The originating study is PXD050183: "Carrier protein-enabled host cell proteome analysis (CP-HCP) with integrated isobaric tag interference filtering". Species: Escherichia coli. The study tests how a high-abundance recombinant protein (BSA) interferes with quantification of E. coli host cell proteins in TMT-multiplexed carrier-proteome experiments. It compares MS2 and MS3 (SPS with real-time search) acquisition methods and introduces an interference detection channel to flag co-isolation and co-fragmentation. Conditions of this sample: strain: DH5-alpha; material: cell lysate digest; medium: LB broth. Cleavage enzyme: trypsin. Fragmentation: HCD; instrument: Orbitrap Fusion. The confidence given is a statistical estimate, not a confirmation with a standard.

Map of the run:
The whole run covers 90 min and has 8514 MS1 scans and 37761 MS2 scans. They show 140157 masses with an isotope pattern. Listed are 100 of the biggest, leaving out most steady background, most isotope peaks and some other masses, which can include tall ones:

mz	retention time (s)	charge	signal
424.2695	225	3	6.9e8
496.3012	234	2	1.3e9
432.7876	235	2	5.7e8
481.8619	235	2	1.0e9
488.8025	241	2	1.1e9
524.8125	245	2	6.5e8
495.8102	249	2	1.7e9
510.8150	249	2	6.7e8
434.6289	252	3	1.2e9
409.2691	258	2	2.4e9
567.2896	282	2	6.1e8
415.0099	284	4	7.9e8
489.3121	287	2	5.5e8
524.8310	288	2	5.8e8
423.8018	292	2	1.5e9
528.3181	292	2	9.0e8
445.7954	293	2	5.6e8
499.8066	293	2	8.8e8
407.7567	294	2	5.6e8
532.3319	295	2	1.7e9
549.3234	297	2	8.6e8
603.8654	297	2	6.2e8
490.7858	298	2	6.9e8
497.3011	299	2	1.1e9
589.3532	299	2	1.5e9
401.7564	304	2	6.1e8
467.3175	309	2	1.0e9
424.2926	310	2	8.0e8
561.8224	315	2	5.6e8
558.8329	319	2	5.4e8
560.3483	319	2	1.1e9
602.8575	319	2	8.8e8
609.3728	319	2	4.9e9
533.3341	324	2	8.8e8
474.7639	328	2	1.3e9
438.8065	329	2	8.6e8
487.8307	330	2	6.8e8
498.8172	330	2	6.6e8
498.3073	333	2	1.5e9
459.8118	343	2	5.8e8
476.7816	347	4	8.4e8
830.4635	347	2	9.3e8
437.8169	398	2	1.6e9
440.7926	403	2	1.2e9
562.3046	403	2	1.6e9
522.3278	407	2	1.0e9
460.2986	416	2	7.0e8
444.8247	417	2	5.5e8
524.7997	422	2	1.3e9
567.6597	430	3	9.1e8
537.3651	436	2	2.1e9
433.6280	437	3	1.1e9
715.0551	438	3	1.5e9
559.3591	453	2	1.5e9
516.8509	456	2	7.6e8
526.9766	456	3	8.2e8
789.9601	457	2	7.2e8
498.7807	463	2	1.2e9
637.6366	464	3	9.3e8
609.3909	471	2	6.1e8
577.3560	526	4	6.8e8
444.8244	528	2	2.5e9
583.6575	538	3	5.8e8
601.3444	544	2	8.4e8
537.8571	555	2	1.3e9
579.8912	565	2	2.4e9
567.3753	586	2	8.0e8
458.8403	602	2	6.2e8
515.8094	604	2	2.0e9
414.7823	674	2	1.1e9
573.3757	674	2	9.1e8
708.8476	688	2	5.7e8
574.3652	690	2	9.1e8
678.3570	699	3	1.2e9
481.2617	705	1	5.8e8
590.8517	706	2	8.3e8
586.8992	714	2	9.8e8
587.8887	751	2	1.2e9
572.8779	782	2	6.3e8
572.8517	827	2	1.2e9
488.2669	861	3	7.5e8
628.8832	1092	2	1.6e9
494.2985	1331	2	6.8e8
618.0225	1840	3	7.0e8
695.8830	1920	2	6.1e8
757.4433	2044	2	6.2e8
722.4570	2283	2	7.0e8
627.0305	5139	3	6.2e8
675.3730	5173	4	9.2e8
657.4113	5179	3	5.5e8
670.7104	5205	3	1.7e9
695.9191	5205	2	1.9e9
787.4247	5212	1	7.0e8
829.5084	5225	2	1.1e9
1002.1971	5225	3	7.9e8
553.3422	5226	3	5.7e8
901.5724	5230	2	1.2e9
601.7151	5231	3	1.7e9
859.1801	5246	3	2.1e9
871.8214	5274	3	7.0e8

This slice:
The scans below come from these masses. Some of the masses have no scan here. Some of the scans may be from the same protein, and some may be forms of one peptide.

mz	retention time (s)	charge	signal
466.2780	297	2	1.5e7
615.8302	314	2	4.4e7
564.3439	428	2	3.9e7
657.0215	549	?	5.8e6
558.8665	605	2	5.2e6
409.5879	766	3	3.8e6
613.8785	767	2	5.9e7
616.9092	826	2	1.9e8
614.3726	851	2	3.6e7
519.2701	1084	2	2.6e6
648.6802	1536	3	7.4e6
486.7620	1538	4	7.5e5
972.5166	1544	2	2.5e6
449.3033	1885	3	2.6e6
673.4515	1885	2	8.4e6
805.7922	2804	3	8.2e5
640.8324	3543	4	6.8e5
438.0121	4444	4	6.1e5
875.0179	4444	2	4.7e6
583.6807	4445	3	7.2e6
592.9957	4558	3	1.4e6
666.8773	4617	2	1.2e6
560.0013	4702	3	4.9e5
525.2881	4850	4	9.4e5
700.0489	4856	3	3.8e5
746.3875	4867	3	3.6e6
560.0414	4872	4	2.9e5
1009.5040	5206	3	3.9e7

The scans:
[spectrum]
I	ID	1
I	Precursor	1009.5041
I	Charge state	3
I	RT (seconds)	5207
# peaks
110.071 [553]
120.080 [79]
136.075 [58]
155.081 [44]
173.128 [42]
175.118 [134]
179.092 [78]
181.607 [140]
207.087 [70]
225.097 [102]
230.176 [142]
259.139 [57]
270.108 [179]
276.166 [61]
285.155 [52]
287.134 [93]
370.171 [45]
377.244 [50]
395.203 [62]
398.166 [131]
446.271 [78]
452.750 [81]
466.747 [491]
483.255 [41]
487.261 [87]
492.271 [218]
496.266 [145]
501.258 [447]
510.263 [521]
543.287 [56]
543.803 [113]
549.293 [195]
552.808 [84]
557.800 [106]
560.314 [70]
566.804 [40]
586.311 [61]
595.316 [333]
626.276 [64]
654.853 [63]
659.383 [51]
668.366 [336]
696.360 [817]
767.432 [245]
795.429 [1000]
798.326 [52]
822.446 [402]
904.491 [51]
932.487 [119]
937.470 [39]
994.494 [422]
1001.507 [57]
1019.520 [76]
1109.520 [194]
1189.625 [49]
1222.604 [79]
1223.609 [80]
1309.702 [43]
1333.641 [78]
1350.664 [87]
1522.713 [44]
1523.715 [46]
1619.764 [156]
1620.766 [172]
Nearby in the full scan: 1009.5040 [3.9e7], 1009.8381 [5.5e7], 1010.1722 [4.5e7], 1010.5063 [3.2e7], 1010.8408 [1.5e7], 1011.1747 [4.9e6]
Ions assigned:
175.12 → y1
276.17 → y2
446.27 → y4
560.31 → y5
659.38 → y6
822.45 → y7
937.47 → y8
994.49 → y9
1109.52 → y10
1222.60 → y11
1350.66 → y12
1522.71 → y14
1619.76 → y15
377.24 → b1
492.27 → b2
549.29 → b3
696.36 → b4
795.43 → b5
932.49 → b6
466.75 → b6++
1019.52 → b7
510.26 → b7++
566.80 → b8++
1189.63 → b9
595.32 → b9++
259.14 → y2-NH3
543.29 → y5-NH3
1333.64 → y12-NH3
1001.51 → b7-H2O
501.26 → b7-H2O++
557.80 → b8-H2O++
586.31 → b9-H2O++
767.43 → a5
904.49 → a6
155.08 → int PG
207.09 → int HS-H2O
225.10 → int HS
270.11 → int PGD
285.16 → int VNA
395.20 → int HSIG
398.17 → int PGDQ
626.28 → int PGDQLD
110.07 → immonium H
120.08 → immonium F
136.08 → immonium Y
1223.61 → y11 iso1
1523.72 → y14 iso1
1620.77 → y15 iso1
Potential peptides:
#1 (tmt)-FDGFVHSIGFAPGDQLDGDYVNAVTR - 0.99

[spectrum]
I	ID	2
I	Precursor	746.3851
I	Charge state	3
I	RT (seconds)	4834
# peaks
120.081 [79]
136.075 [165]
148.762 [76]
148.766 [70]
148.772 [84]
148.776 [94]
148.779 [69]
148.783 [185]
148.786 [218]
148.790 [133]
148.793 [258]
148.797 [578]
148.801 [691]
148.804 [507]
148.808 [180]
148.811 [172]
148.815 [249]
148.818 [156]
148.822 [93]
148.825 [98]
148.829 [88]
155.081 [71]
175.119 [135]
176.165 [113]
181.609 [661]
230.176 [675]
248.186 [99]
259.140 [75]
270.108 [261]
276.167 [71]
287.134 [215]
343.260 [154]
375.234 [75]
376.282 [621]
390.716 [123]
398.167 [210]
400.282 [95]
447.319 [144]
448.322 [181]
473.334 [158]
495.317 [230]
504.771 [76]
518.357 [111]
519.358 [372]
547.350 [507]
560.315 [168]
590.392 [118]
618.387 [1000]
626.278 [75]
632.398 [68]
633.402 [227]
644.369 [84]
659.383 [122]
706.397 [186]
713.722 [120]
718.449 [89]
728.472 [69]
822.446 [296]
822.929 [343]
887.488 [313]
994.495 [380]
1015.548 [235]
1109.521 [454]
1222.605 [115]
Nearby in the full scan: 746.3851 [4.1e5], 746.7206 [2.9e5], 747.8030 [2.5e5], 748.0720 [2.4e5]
Against scan 1, this peptide measures about 789.36 Da lighter. Recurring here: that scan's y1, y2, y5, y6, y7, y9, y10 and y11.
Ions assigned:
175.12 → y1
276.17 → y2
375.23 → y3
560.32 → y5
659.38 → y6
822.45 → y7
994.50 → y9
1109.52 → y10
1222.61 → y11
618.39 → b4
887.49 → b7
1015.55 → b8
259.14 → y2-NH3
270.11 → int PGD
398.17 → int PGDQ
626.28 → int PGDQLD
120.08 → immonium F
136.08 → immonium Y
Potential peptides:
#1 (tmt)-IGFAPGDQLDGDYVNAVTR - 0.99

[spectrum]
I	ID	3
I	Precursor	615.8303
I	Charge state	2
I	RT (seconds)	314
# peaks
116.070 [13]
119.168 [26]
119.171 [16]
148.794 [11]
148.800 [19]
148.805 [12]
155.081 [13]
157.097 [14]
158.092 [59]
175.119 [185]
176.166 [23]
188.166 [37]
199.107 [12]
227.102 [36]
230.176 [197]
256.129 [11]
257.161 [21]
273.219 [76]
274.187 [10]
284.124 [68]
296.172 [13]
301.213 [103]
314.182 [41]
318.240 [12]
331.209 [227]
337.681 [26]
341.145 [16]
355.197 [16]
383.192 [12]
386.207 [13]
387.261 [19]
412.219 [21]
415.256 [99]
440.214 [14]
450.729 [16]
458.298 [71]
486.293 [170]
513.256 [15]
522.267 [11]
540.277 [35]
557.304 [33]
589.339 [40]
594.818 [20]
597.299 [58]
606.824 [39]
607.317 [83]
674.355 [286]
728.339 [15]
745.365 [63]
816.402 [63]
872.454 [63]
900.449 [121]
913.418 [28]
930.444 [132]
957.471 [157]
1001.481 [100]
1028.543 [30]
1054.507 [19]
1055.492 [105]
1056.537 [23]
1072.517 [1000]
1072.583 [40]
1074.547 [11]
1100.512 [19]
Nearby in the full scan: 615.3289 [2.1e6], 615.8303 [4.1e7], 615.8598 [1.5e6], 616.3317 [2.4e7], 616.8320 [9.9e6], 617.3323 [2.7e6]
Ions assigned:
175.12 → y1
274.19 → y2
331.21 → y3
557.30 → y5
745.37 → y7
816.40 → y8
930.44 → y9
674.36 → b5
900.45 → b7
957.47 → b8
1056.54 → b9
158.09 → y1-NH3
257.16 → y2-NH3
314.18 → y3-NH3
540.28 → y5-NH3
597.30 → y6-NH3
728.34 → y7-NH3
913.42 → y9-NH3
872.45 → a7
1028.54 → a9
606.82 → precursor-H2O++
607.32 → precursor-NH3++
155.08 → int GP
157.10 → int GV
199.11 → int PE-CO
227.10 → int PE
284.12 → int GPE
341.15 → int GPEG
383.19 → int PEGV
Potential peptides:
#1 (tmt)-ANAMGPEGVR - 0.99

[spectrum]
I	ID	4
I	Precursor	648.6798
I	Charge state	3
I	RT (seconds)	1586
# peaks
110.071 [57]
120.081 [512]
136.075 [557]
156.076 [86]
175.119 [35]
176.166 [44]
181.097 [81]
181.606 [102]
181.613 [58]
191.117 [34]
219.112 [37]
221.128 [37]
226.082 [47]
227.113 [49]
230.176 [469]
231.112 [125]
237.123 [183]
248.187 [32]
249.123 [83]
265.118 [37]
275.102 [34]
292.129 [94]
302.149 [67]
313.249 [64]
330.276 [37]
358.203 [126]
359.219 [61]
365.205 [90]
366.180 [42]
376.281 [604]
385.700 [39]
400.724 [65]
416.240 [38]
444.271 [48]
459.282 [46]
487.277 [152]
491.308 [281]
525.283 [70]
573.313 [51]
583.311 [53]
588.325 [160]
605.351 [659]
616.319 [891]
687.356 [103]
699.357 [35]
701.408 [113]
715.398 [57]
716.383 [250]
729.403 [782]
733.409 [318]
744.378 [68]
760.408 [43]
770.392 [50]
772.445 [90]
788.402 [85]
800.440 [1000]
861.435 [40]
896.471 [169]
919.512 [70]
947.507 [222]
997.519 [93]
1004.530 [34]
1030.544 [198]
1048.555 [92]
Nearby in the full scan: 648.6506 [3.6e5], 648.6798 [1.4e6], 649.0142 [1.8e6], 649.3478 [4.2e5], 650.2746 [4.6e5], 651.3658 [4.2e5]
Ions assigned:
376.28 → y1
491.31 → y2
605.35 → y3
733.41 → y4
896.47 → y5
997.52 → y6
359.22 → b1
416.24 → b2
487.28 → b3
616.32 → b4
729.40 → b5
800.44 → b6
947.51 → b7
1048.56 → b8
588.33 → y3-NH3
715.40 → y4-H2O
716.38 → y4-NH3
358.20 → y4-H2O++
1030.54 → b8-H2O
459.28 → a3
701.41 → a5
772.45 → a6
919.51 → a7
191.12 → int AF-CO
219.11 → int AF
221.13 → int FT-CO
231.11 → int FT-H2O
237.12 → int TY-CO
249.12 → int FT
265.12 → int TY
292.13 → int YQ
120.08 → immonium F
136.08 → immonium Y
Potential peptides:
#1 (tmt)-EGAELAFTYQNDK(tmt) - 0.99

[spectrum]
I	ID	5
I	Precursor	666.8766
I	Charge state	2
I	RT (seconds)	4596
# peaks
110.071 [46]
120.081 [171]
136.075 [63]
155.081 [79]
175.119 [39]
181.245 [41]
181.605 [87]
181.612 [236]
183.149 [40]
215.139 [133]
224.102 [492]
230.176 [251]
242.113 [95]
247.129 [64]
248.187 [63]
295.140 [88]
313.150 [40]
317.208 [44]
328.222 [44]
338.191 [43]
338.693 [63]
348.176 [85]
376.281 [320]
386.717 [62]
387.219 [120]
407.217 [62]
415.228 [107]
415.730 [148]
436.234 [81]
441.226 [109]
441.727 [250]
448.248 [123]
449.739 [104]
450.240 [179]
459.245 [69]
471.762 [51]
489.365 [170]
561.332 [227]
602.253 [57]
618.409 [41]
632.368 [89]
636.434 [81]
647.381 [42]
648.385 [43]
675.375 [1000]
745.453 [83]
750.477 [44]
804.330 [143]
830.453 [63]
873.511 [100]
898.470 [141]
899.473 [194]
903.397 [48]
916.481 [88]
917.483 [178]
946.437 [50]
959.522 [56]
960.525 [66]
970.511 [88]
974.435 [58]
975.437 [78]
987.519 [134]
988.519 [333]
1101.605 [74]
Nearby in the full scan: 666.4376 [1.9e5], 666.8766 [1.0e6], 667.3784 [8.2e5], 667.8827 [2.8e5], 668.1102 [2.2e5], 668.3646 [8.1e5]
Ions assigned:
317.21 → b1
448.25 → b2
561.33 → b3
675.38 → b4
916.48 → b7
987.52 → b8
215.14 → y2-H2O
328.22 → y3-H2O
898.47 → b7-H2O
899.47 → b7-NH3
970.51 → b8-NH3
647.38 → a4
959.52 → a8
960.53 → a8 iso1
Potential peptides:
#1 (tmt)-SMLNPGSALLT - 0.99

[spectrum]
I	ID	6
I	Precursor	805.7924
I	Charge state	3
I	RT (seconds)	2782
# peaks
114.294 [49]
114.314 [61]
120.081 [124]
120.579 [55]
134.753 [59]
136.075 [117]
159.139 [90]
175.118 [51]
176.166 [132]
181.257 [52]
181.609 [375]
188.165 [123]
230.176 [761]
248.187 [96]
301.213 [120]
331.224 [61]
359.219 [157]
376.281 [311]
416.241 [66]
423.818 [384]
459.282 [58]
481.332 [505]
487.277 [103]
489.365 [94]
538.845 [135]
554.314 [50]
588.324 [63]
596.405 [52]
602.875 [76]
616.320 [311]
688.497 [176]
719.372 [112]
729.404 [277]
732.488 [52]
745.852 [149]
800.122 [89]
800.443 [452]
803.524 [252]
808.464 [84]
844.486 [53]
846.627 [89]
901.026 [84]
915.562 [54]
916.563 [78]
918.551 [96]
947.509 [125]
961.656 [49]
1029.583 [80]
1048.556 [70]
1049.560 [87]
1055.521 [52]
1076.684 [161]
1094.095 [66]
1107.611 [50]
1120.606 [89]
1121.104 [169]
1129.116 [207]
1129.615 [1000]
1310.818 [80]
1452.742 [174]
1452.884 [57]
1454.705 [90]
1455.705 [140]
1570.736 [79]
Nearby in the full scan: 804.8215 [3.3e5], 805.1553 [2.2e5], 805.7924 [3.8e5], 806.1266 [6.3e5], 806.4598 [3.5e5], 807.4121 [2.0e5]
Against scan 4, this peptide measures about 471.34 Da heavier. The peaks in common include scan 4's b2, b3, b4, b5, b6, b7, b8 and y1. Moved by the same mass: scan 4's y3 to 1076.68 (y5 here).
Ions assigned:
376.28 → y1
489.37 → y2
846.63 → y3
423.82 → y3++
961.66 → y4
481.33 → y4++
1076.68 → y5
538.85 → y5++
602.88 → y6++
808.46 → y9++
359.22 → b1
416.24 → b2
487.28 → b3
616.32 → b4
729.40 → b5
800.44 → b6
947.51 → b7
1048.56 → b8
1454.71 → b11
331.22 → a1
459.28 → a3
588.32 → a4
800.12 → precursor-NH3+++
120.08 → immonium F
136.08 → immonium Y
1049.56 → b8 iso1
1455.71 → b11 iso1
Potential peptides:
#1 (tmt)-EGAELAFTYQN(deam)DK(tmt)LK(tmt) - 0.99

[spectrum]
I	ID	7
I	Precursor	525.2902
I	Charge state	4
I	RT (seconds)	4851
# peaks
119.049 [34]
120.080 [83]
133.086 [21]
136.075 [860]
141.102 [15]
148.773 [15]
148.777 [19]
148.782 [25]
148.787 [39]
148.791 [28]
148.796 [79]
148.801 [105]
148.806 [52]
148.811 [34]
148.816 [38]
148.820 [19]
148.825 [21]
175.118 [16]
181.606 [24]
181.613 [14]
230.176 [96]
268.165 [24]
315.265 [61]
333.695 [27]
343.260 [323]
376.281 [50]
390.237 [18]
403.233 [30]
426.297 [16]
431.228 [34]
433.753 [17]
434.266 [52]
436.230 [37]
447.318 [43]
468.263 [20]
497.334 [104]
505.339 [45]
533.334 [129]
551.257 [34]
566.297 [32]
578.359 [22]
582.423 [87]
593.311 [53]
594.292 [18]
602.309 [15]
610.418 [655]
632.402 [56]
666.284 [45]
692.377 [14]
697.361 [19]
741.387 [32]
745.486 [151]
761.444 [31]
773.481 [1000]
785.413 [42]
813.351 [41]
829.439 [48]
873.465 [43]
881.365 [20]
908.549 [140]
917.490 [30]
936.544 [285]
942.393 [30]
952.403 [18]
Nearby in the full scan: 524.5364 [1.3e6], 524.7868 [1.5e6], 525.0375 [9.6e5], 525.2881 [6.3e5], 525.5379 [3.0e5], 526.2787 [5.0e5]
Ions assigned:
376.28 → y1
447.32 → y2
578.36 → y3
343.26 → b1
333.70 → b4++
390.24 → b5++
433.75 → b6++
602.31 → b9++
533.33 → b3-H2O
761.44 → b5-H2O
468.26 → b7-H2O++
593.31 → b9-H2O++
315.27 → a1
120.08 → immonium F
136.08 → immonium Y
Potential peptides:
#1 (tmt)-IAHDISSYSFVAMAK(tmt) - 0.99

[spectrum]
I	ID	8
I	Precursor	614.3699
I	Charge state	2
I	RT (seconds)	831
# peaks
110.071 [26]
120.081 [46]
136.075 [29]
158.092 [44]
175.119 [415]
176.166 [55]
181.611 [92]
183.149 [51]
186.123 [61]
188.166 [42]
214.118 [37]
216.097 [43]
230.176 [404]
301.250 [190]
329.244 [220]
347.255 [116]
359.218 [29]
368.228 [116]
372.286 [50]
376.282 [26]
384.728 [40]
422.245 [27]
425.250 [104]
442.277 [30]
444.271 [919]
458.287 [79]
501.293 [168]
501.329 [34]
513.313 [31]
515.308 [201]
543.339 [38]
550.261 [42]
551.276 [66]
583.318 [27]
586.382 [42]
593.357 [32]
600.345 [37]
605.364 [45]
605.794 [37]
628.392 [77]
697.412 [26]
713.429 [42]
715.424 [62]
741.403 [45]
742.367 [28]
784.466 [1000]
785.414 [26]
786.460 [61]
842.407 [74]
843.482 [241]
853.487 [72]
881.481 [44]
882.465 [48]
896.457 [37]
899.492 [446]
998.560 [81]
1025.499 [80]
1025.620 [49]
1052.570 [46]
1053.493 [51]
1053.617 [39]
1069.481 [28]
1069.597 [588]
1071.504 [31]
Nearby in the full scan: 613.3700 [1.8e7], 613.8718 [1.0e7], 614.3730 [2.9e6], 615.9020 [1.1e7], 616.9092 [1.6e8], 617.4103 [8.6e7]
Ions assigned:
175.12 → y1
442.28 → y4
513.31 → y5
600.35 → y6
713.43 → y7
784.47 → y8
899.49 → y9
329.24 → b1
444.27 → b2
515.31 → b3
628.39 → b4
715.42 → b5
786.46 → b6
843.48 → b7
1053.62 → b9
158.09 → y1-NH3
368.23 → y3-NH3
425.25 → y4-NH3
583.32 → y6-NH3
881.48 → y9-H2O
882.47 → y9-NH3
697.41 → b5-H2O
301.25 → a1
1025.62 → a9
605.36 → precursor-H2O++
216.10 → int SAG
Potential peptides:
#1 (tmt)-VN(deam)AISAGPIR - 0.99

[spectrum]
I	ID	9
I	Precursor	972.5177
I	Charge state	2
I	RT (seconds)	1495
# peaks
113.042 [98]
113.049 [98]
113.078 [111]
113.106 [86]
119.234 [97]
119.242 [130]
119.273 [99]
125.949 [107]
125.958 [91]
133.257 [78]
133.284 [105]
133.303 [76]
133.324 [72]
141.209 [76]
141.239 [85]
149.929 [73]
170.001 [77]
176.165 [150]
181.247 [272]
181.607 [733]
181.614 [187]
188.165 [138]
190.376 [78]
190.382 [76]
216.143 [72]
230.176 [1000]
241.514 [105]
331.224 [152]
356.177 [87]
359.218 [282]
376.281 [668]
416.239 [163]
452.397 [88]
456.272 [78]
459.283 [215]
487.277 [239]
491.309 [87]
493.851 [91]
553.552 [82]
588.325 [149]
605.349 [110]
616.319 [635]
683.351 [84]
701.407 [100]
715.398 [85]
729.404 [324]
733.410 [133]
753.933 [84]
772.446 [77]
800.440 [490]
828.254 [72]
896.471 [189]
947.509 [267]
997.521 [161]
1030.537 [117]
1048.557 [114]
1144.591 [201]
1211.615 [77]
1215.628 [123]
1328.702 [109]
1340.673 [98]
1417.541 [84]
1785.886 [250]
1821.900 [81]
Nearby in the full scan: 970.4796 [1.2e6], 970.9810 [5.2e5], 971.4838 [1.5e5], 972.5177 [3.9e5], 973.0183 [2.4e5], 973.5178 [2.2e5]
Same neutral mass as scan 4, in a different charge state, but 2 min earlier. Shared peaks include that scan's b7, b8, y1, y2, y3, y4, y5 and y6.
Ions assigned:
376.28 → y1
491.31 → y2
605.35 → y3
733.41 → y4
896.47 → y5
997.52 → y6
1144.59 → y7
1215.63 → y8
1328.70 → y9
359.22 → b1
416.24 → b2
487.28 → b3
616.32 → b4
729.40 → b5
800.44 → b6
947.51 → b7
1048.56 → b8
1211.62 → b9
588.33 → y3-NH3
715.40 → y4-H2O
1030.54 → b8-H2O
331.22 → a1
459.28 → a3
701.41 → a5
772.45 → a6
Potential peptides:
#1 (tmt)-EGAELAFTYQNDK(tmt) - 0.99

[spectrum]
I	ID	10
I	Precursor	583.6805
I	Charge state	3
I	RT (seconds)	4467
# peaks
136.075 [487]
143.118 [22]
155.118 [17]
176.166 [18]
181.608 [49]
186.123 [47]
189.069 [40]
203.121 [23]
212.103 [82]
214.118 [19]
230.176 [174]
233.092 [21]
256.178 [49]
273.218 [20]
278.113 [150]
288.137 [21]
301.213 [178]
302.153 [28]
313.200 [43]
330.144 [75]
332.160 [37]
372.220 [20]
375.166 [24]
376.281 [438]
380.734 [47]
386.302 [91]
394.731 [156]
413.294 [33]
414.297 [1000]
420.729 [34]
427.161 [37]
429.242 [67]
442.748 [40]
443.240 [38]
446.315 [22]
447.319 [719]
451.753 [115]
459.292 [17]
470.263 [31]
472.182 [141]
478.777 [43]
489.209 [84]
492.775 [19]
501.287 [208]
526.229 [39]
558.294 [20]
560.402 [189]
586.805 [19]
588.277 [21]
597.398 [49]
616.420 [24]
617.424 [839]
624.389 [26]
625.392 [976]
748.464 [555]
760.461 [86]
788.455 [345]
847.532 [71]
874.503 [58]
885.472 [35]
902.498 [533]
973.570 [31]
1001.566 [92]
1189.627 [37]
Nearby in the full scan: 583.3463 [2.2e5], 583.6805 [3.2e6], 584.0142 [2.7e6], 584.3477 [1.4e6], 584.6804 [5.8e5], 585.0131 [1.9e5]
Ions assigned:
376.28 → y1
447.32 → y2
560.40 → y3
617.42 → y4
748.46 → y5
847.53 → y6
301.21 → b1
414.30 → b2
625.39 → b4
788.46 → b5
902.50 → b6
1001.57 → b7
1189.63 → b9
885.47 → b6-NH3
273.22 → a1
386.30 → a2
597.40 → a4
760.46 → a5
874.50 → a6
973.57 → a7
186.12 → int NV-CO
189.07 → int MG
212.10 → int PN
214.12 → int NV
136.08 → immonium Y
Potential peptides:
#1 (tmt)-AIPNYNVMGLAK(tmt) - 0.99

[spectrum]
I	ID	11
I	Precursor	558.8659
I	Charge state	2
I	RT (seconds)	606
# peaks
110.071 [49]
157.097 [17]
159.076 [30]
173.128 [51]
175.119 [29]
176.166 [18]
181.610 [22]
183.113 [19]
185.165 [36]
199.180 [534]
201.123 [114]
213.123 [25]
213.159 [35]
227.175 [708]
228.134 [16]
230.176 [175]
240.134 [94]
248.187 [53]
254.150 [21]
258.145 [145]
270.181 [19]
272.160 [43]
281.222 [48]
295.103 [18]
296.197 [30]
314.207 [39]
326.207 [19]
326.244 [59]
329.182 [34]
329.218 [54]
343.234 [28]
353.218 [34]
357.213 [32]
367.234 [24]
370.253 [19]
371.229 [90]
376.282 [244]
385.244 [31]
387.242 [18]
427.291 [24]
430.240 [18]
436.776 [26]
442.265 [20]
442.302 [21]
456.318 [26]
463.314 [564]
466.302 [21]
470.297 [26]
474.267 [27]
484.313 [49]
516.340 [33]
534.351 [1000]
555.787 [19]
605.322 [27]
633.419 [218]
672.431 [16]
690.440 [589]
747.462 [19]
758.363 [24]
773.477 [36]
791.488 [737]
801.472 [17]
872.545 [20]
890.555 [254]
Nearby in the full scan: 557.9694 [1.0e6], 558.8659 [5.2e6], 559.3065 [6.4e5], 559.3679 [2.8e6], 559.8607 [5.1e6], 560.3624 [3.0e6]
Ions assigned:
376.28 → y1
463.31 → y2
534.35 → y3
633.42 → y4
690.44 → y5
791.49 → y6
890.56 → y7
227.18 → b2
326.24 → b3
427.29 → b4
484.31 → b5
516.34 → y3-H2O
672.43 → y5-H2O
773.48 → y6-H2O
387.24 → y6-H2O++
872.55 → y7-H2O
436.78 → y7-H2O++
466.30 → b5-H2O
199.18 → a2
456.32 → a5
157.10 → int GV
159.08 → int TG
173.13 → int VT-CO
183.11 → int VT-H2O
185.17 → int LV-CO
201.12 → int VT
213.16 → int LV
228.13 → int GVA
240.13 → int VTG-H2O
258.15 → int VTG
296.20 → int LVT-H2O
314.21 → int LVT
329.18 → int TGVA
357.21 → int VTGV
371.23 → int LVTG
Potential peptides:
#1 ILVTGVASK(tmt) - 0.99

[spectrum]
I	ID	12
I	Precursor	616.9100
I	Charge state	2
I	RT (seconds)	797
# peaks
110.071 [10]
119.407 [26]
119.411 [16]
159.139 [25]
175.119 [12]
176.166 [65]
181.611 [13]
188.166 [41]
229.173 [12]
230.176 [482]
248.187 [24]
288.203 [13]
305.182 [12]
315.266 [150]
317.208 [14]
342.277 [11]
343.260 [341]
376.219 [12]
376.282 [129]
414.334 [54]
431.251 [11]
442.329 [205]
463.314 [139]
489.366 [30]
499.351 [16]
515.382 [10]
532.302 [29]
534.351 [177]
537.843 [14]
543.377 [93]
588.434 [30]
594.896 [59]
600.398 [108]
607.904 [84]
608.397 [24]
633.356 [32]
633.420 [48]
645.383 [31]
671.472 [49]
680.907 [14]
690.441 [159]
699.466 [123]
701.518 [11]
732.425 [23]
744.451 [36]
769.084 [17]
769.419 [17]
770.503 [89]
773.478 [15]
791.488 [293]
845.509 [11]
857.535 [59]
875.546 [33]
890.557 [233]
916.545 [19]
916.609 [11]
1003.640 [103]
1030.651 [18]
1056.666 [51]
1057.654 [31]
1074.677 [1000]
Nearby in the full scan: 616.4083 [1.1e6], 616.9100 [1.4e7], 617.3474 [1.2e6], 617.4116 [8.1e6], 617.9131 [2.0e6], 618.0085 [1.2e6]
Relative to scan 11, the neutral mass is about 116.09 Da heavier. Shared peaks include scan 11's y1, y2, y3, y4, y5, y6 and y7. Moved by the same mass: scan 11's b2 to 343.26 (b1 here), b3 to 442.33 (b2 here), b4 to 543.38 (b3 here), b5 to 600.40 (b4 here).
Ions assigned:
376.28 → y1
463.31 → y2
534.35 → y3
633.42 → y4
317.21 → y4++
690.44 → y5
791.49 → y6
890.56 → y7
343.26 → b1
442.33 → b2
543.38 → b3
600.40 → b4
699.47 → b5
770.50 → b6
857.54 → b7
773.48 → y6-H2O
315.27 → a1
414.33 → a2
515.38 → a3
671.47 → a5
607.90 → precursor-H2O++
608.40 → precursor-NH3++
Potential peptides:
#1 (tmt)-LVTGVASK(tmt) - 0.99

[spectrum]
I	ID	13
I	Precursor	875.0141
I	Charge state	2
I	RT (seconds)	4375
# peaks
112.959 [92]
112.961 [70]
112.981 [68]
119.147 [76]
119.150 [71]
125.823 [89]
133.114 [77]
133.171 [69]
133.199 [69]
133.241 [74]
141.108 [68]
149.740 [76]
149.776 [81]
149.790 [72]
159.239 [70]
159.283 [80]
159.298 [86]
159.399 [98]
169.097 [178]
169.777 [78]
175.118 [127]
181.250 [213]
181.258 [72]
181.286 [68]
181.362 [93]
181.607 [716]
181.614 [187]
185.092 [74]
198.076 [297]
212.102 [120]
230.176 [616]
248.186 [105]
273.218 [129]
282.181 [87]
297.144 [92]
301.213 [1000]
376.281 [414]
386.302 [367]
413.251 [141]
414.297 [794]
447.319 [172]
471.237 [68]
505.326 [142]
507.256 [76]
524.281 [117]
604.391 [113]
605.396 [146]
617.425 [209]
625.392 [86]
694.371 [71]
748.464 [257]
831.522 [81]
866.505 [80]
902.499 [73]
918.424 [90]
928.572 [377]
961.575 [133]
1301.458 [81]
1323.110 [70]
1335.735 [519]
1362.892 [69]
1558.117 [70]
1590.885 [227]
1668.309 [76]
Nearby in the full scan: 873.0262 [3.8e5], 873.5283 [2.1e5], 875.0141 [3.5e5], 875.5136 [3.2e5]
Same neutral mass as scan 10, at another charge, but 2 min earlier. Recurring here: scan 10's b1, b2, b4, b6, y1, y2, y4 and y5.
Ions assigned:
376.28 → y1
447.32 → y2
617.43 → y4
748.46 → y5
961.58 → y7
1335.74 → y10
301.21 → b1
414.30 → b2
625.39 → b4
902.50 → b6
273.22 → a1
386.30 → a2
866.51 → precursor-NH3++
Potential peptides:
#1 (tmt)-AIPNYNVMGLAK(tmt) - 0.99

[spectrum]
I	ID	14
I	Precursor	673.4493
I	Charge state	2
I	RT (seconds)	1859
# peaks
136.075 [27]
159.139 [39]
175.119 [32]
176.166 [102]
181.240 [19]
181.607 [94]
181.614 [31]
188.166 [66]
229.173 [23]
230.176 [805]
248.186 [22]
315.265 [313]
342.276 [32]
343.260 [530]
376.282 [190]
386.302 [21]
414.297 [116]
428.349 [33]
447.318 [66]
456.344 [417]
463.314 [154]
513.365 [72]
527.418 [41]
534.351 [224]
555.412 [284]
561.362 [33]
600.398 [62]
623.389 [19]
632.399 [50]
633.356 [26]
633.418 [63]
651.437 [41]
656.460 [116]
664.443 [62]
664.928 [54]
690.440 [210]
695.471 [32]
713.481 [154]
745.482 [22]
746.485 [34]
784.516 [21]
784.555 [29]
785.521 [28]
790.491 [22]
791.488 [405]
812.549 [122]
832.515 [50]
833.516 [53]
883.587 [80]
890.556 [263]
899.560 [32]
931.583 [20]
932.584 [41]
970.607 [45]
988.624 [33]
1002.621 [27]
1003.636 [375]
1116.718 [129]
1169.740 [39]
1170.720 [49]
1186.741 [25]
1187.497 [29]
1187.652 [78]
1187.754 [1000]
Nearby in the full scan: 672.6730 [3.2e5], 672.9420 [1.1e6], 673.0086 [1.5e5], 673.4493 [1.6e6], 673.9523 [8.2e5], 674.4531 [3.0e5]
Compared with scan 11, the neutral mass is about 229.17 Da heavier. The peaks in common include that scan's y1, y2, y3, y4, y5, y6 and y7. Shifted by that mass: that scan's b2 to 456.34, b3 to 555.41, b4 to 656.46, b5 to 713.48.
Ions assigned:
376.28 → y1
463.31 → y2
534.35 → y3
633.42 → y4
690.44 → y5
791.49 → y6
890.56 → y7
1003.64 → y8
343.26 → b1
456.34 → b2
555.41 → b3
656.46 → b4
713.48 → b5
812.55 → b6
883.59 → b7
970.61 → b8
695.47 → b5-H2O
315.27 → a1
428.35 → a2
527.42 → a3
784.56 → a6
664.44 → precursor-H2O++
664.93 → precursor-NH3++
Potential peptides:
#1 (tmt)-ILVTGVASK(tmt) - 0.99

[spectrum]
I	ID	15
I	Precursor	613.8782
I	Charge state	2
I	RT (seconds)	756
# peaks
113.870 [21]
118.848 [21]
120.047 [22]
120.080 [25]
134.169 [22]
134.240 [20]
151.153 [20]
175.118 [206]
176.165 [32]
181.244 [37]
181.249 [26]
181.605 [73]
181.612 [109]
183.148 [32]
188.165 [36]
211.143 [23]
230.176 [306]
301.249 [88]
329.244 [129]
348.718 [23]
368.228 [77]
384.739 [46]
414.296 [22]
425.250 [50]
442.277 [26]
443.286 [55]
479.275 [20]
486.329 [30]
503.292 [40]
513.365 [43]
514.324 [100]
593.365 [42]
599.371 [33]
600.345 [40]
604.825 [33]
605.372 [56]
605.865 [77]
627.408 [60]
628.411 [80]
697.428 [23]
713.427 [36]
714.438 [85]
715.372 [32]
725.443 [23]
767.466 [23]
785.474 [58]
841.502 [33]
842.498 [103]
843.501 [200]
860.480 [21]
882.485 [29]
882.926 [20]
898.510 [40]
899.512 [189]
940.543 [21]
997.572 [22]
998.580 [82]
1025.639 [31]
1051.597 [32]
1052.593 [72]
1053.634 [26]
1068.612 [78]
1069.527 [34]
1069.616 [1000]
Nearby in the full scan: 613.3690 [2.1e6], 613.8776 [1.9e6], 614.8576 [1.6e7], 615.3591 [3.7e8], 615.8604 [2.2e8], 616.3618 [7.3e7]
Against scan 8, the neutral mass is about 0.98 Da lighter. Recurring here: that scan's b1, y1, y4, y6 and y7. Shifted by that mass: scan 8's b2 to 443.29, b3 to 514.32, b4 to 627.41, b5 to 714.44, b6 to 785.47.
Ions assigned:
175.12 → y1
442.28 → y4
600.35 → y6
713.43 → y7
898.51 → y9
329.24 → b1
443.29 → b2
514.32 → b3
627.41 → b4
714.44 → b5
785.47 → b6
842.50 → b7
368.23 → y3-NH3
425.25 → y4-NH3
767.47 → b6-H2O
301.25 → a1
486.33 → a3
605.37 → precursor-NH3++
Potential peptides:
#1 (tmt)-VNAISAGPIR - 0.99

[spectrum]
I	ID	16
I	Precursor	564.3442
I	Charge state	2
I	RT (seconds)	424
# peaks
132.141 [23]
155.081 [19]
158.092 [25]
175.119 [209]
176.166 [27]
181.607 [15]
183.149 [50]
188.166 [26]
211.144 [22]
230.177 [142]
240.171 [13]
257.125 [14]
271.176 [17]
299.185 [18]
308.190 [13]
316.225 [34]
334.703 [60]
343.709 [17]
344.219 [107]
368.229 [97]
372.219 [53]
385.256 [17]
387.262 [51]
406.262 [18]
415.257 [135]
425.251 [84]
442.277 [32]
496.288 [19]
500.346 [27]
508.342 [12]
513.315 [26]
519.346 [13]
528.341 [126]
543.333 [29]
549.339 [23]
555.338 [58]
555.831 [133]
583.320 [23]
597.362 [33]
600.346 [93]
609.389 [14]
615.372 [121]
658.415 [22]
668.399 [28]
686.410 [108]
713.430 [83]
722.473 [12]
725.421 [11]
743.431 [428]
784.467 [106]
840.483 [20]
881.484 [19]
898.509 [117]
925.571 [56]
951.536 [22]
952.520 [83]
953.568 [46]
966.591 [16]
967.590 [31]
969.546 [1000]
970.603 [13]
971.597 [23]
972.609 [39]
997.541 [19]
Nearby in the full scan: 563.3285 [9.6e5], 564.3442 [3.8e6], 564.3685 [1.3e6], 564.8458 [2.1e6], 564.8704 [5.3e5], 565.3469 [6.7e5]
Relative to scan 15, the neutral mass is about 99.07 Da lighter. The peaks in common include scan 15's y1, y4, y6 and y7. Shifted by that mass: that scan's b2 to 344.22 (b1 here), b3 to 415.26 (b2 here), b4 to 528.34 (b3 here), b5 to 615.37 (b4 here), b6 to 686.41 (b5 here).
Ions assigned:
175.12 → y1
385.26 → y3
442.28 → y4
513.32 → y5
600.35 → y6
713.43 → y7
784.47 → y8
344.22 → b1
415.26 → b2
528.34 → b3
615.37 → b4
686.41 → b5
743.43 → b6
840.48 → b7
953.57 → b8
158.09 → y1-NH3
271.18 → y2-NH3
368.23 → y3-NH3
425.25 → y4-NH3
496.29 → y5-NH3
583.32 → y6-NH3
597.36 → b4-H2O
668.40 → b5-H2O
725.42 → b6-H2O
316.23 → a1
387.26 → a2
500.35 → a3
658.42 → a5
925.57 → a8
555.34 → precursor-H2O++
555.83 → precursor-NH3++
155.08 → int GP
183.15 → int PI-CO
211.14 → int PI
Potential peptides:
#1 (tmt)-NAISAGPIR - 0.99

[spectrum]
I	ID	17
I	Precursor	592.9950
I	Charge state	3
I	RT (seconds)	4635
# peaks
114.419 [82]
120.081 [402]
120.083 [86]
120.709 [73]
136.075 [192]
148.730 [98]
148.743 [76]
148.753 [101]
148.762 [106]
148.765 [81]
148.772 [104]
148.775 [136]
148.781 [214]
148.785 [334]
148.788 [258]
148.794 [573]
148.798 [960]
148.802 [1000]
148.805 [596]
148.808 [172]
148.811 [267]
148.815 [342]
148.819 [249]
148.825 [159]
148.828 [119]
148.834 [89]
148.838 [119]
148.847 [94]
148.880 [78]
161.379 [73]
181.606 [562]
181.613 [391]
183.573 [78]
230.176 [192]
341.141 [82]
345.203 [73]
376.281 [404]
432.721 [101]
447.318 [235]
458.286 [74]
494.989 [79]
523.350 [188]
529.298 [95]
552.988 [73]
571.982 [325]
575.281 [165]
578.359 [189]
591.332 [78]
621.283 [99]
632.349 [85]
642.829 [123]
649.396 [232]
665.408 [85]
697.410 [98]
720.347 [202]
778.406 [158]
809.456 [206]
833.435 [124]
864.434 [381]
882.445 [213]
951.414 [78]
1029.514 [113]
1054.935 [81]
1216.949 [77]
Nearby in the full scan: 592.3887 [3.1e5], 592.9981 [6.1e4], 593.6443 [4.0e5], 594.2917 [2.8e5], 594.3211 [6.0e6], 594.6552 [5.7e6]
Compared with scan 7, the neutral mass is about 321.17 Da lighter. The peaks in common include that scan's y1, y2 and y3.
Ions assigned:
376.28 → y1
447.32 → y2
578.36 → y3
649.40 → y4
345.20 → b1
458.29 → b2
632.35 → b4
882.45 → b6
1029.51 → b7
864.43 → b6-H2O
120.08 → immonium F
136.08 → immonium Y
Potential peptides:
#1 (tmt)-DISSYSFVAMAK(tmt) - 0.99

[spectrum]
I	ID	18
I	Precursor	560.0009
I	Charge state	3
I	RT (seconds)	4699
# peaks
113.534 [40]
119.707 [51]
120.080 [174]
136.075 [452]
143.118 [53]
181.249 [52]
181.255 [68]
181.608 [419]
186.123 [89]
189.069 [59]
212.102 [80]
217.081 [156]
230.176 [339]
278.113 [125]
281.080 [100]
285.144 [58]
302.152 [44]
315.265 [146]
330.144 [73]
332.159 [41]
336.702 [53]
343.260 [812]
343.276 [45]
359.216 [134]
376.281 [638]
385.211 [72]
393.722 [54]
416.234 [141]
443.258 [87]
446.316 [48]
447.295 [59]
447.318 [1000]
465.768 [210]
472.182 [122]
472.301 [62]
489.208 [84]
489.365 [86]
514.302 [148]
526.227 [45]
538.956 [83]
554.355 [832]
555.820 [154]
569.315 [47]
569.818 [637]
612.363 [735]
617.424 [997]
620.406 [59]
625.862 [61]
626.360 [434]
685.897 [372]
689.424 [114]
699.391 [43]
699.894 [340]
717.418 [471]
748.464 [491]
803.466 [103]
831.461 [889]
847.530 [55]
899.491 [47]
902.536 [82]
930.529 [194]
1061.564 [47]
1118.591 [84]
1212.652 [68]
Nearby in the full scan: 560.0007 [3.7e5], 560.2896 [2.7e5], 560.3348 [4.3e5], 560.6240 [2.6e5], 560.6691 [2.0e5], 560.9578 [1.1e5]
Against scan 13, this peptide measures about 71.03 Da lighter. Recurring here: that scan's y1, y2, y4 and y5. Moved by the same mass: scan 13's b2 to 343.26 (b1 here), b4 to 554.36 (b3 here), b6 to 831.46 (b5 here).
Ions assigned:
376.28 → y1
447.32 → y2
617.42 → y4
748.46 → y5
847.53 → y6
343.26 → b1
554.36 → b3
717.42 → b4
831.46 → b5
930.53 → b6
1061.56 → b7
1118.59 → b8
315.27 → a1
689.42 → a4
803.47 → a5
902.54 → a6
189.07 → int MG
212.10 → int PN
278.11 → int NY
136.08 → immonium Y
Potential peptides:
#1 (tmt)-IPNYNVMGLAK(tmt) - 0.99

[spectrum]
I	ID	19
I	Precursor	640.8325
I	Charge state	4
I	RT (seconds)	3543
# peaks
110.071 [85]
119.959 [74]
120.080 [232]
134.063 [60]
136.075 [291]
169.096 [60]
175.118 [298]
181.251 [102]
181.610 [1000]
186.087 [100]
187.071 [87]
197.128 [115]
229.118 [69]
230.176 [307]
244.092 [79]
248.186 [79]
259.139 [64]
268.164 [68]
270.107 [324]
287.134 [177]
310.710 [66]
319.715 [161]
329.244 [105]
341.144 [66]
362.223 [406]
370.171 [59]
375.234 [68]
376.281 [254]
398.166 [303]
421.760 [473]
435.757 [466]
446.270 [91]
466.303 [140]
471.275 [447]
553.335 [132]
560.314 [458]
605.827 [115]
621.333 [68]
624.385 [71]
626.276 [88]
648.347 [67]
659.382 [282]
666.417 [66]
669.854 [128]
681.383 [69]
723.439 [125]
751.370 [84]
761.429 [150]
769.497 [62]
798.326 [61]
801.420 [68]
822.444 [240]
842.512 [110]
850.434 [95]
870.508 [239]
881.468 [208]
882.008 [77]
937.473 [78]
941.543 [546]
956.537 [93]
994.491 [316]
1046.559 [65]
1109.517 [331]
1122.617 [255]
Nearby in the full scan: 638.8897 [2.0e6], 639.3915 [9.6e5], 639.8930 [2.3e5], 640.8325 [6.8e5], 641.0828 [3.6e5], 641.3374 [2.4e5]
Against scan 2, the neutral mass is about 323.17 Da heavier. The peaks in common include scan 2's y1, y3, y5, y6, y7, y9 and y10. Shifted by that mass: that scan's b4 to 941.54 (b7 here).
Ions assigned:
175.12 → y1
375.23 → y3
446.27 → y4
560.31 → y5
659.38 → y6
822.44 → y7
937.47 → y8
994.49 → y9
1109.52 → y10
329.24 → b1
466.30 → b2
553.34 → b3
666.42 → b4
723.44 → b5
362.22 → b5++
870.51 → b6
435.76 → b6++
941.54 → b7
471.28 → b7++
605.83 → b10++
669.85 → b11++
259.14 → y2-NH3
268.16 → b3-H2O++
842.51 → a6
169.10 → int AP
186.09 → int NA
229.12 → int LD
244.09 → int DQ
270.11 → int PGD
341.14 → int APGD
398.17 → int PGDQ
626.28 → int PGDQLD
110.07 → immonium H
120.08 → immonium F
136.08 → immonium Y
Potential peptides:
#1 (tmt)-VHSIGFAPGDQLDGDYVNAVTR - 0.99

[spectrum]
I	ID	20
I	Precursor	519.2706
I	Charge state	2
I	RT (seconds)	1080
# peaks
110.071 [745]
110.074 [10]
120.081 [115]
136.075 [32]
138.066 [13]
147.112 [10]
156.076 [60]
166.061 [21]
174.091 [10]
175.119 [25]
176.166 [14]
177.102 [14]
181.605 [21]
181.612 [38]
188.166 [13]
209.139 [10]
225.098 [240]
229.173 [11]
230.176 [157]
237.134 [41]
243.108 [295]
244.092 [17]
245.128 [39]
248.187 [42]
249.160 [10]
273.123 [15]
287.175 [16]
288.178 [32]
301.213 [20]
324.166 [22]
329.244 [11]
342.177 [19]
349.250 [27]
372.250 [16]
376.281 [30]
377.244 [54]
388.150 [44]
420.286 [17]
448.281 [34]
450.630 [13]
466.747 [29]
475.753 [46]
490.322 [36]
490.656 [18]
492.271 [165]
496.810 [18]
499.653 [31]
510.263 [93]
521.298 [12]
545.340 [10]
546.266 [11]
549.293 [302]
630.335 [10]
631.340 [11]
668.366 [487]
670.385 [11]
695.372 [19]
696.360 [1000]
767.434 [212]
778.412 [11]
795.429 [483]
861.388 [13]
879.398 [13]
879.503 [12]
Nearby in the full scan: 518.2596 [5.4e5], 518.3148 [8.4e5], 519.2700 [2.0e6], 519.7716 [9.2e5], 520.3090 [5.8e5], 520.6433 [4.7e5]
Compared with scan 1, this peptide measures about 1988.96 Da lighter. Shared peaks include that scan's b1, b2, b3, b4, b5 and b6++.
Ions assigned:
243.11 → y2
342.18 → y3
245.13 → y4++
546.27 → y5
377.24 → b1
492.27 → b2
549.29 → b3
696.36 → b4
795.43 → b5
466.75 → b6++
225.10 → y2-H2O
324.17 → y3-H2O
349.25 → a1
521.30 → a3
668.37 → a4
767.43 → a5
510.26 → precursor-H2O++
209.14 → int VH-CO
237.13 → int VH
110.07 → immonium H
120.08 → immonium F
Potential peptides:
#1 (tmt)-FDGFVHS - 0.98

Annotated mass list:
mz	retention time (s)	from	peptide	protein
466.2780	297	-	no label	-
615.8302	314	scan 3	(tmt)-ANAMGPEGVR	fabI
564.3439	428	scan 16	(tmt)-NAISAGPIR	fabI
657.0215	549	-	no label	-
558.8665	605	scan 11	ILVTGVASK(tmt)	fabI
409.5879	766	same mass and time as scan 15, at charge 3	(tmt)-VNAISAGPIR	fabI
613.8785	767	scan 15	(tmt)-VNAISAGPIR	fabI
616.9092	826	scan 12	(tmt)-LVTGVASK(tmt)	fabI
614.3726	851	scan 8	(tmt)-VN(deam)AISAGPIR	fabI
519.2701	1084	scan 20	(tmt)-FDGFVHS	fabI
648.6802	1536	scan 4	(tmt)-EGAELAFTYQNDK(tmt)	fabI
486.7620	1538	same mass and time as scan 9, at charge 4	(tmt)-EGAELAFTYQNDK(tmt)	fabI
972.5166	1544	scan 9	(tmt)-EGAELAFTYQNDK(tmt)	fabI
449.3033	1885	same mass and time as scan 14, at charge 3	(tmt)-ILVTGVASK(tmt)	fabI
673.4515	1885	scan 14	(tmt)-ILVTGVASK(tmt)	fabI
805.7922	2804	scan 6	(tmt)-EGAELAFTYQN(deam)DK(tmt)LK(tmt)	fabI
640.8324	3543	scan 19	(tmt)-VHSIGFAPGDQLDGDYVNAVTR	fabI
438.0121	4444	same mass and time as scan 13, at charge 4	(tmt)-AIPNYNVMGLAK(tmt)	fabI
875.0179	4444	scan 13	(tmt)-AIPNYNVMGLAK(tmt)	fabI
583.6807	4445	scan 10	(tmt)-AIPNYNVMGLAK(tmt)	fabI
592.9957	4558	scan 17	(tmt)-DISSYSFVAMAK(tmt)	fabI
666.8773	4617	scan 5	(tmt)-SMLNPGSALLT	fabI
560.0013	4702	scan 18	(tmt)-IPNYNVMGLAK(tmt)	fabI
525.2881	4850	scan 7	(tmt)-IAHDISSYSFVAMAK(tmt)	fabI
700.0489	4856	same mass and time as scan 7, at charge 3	(tmt)-IAHDISSYSFVAMAK(tmt)	fabI
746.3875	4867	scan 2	(tmt)-IGFAPGDQLDGDYVNAVTR	fabI
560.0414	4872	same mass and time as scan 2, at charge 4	(tmt)-IGFAPGDQLDGDYVNAVTR	fabI
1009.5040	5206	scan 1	(tmt)-FDGFVHSIGFAPGDQLDGDYVNAVTR	fabI

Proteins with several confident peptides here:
- Scans 1, 2, 3, 4, 5, 6, 7, 8, 9, 10, 11, 12, 13, 14, 15, 16, 17, 18, 19 and 20: 16 peptides of Enoyl-[acyl-carrier-protein] reductase [NADH] FabI (fabI, P0AEK5). These scans cover residues 9-17, 31-45, 85-110, 115-129, 133-143, 152-163 and 174-193 of its 262 residues.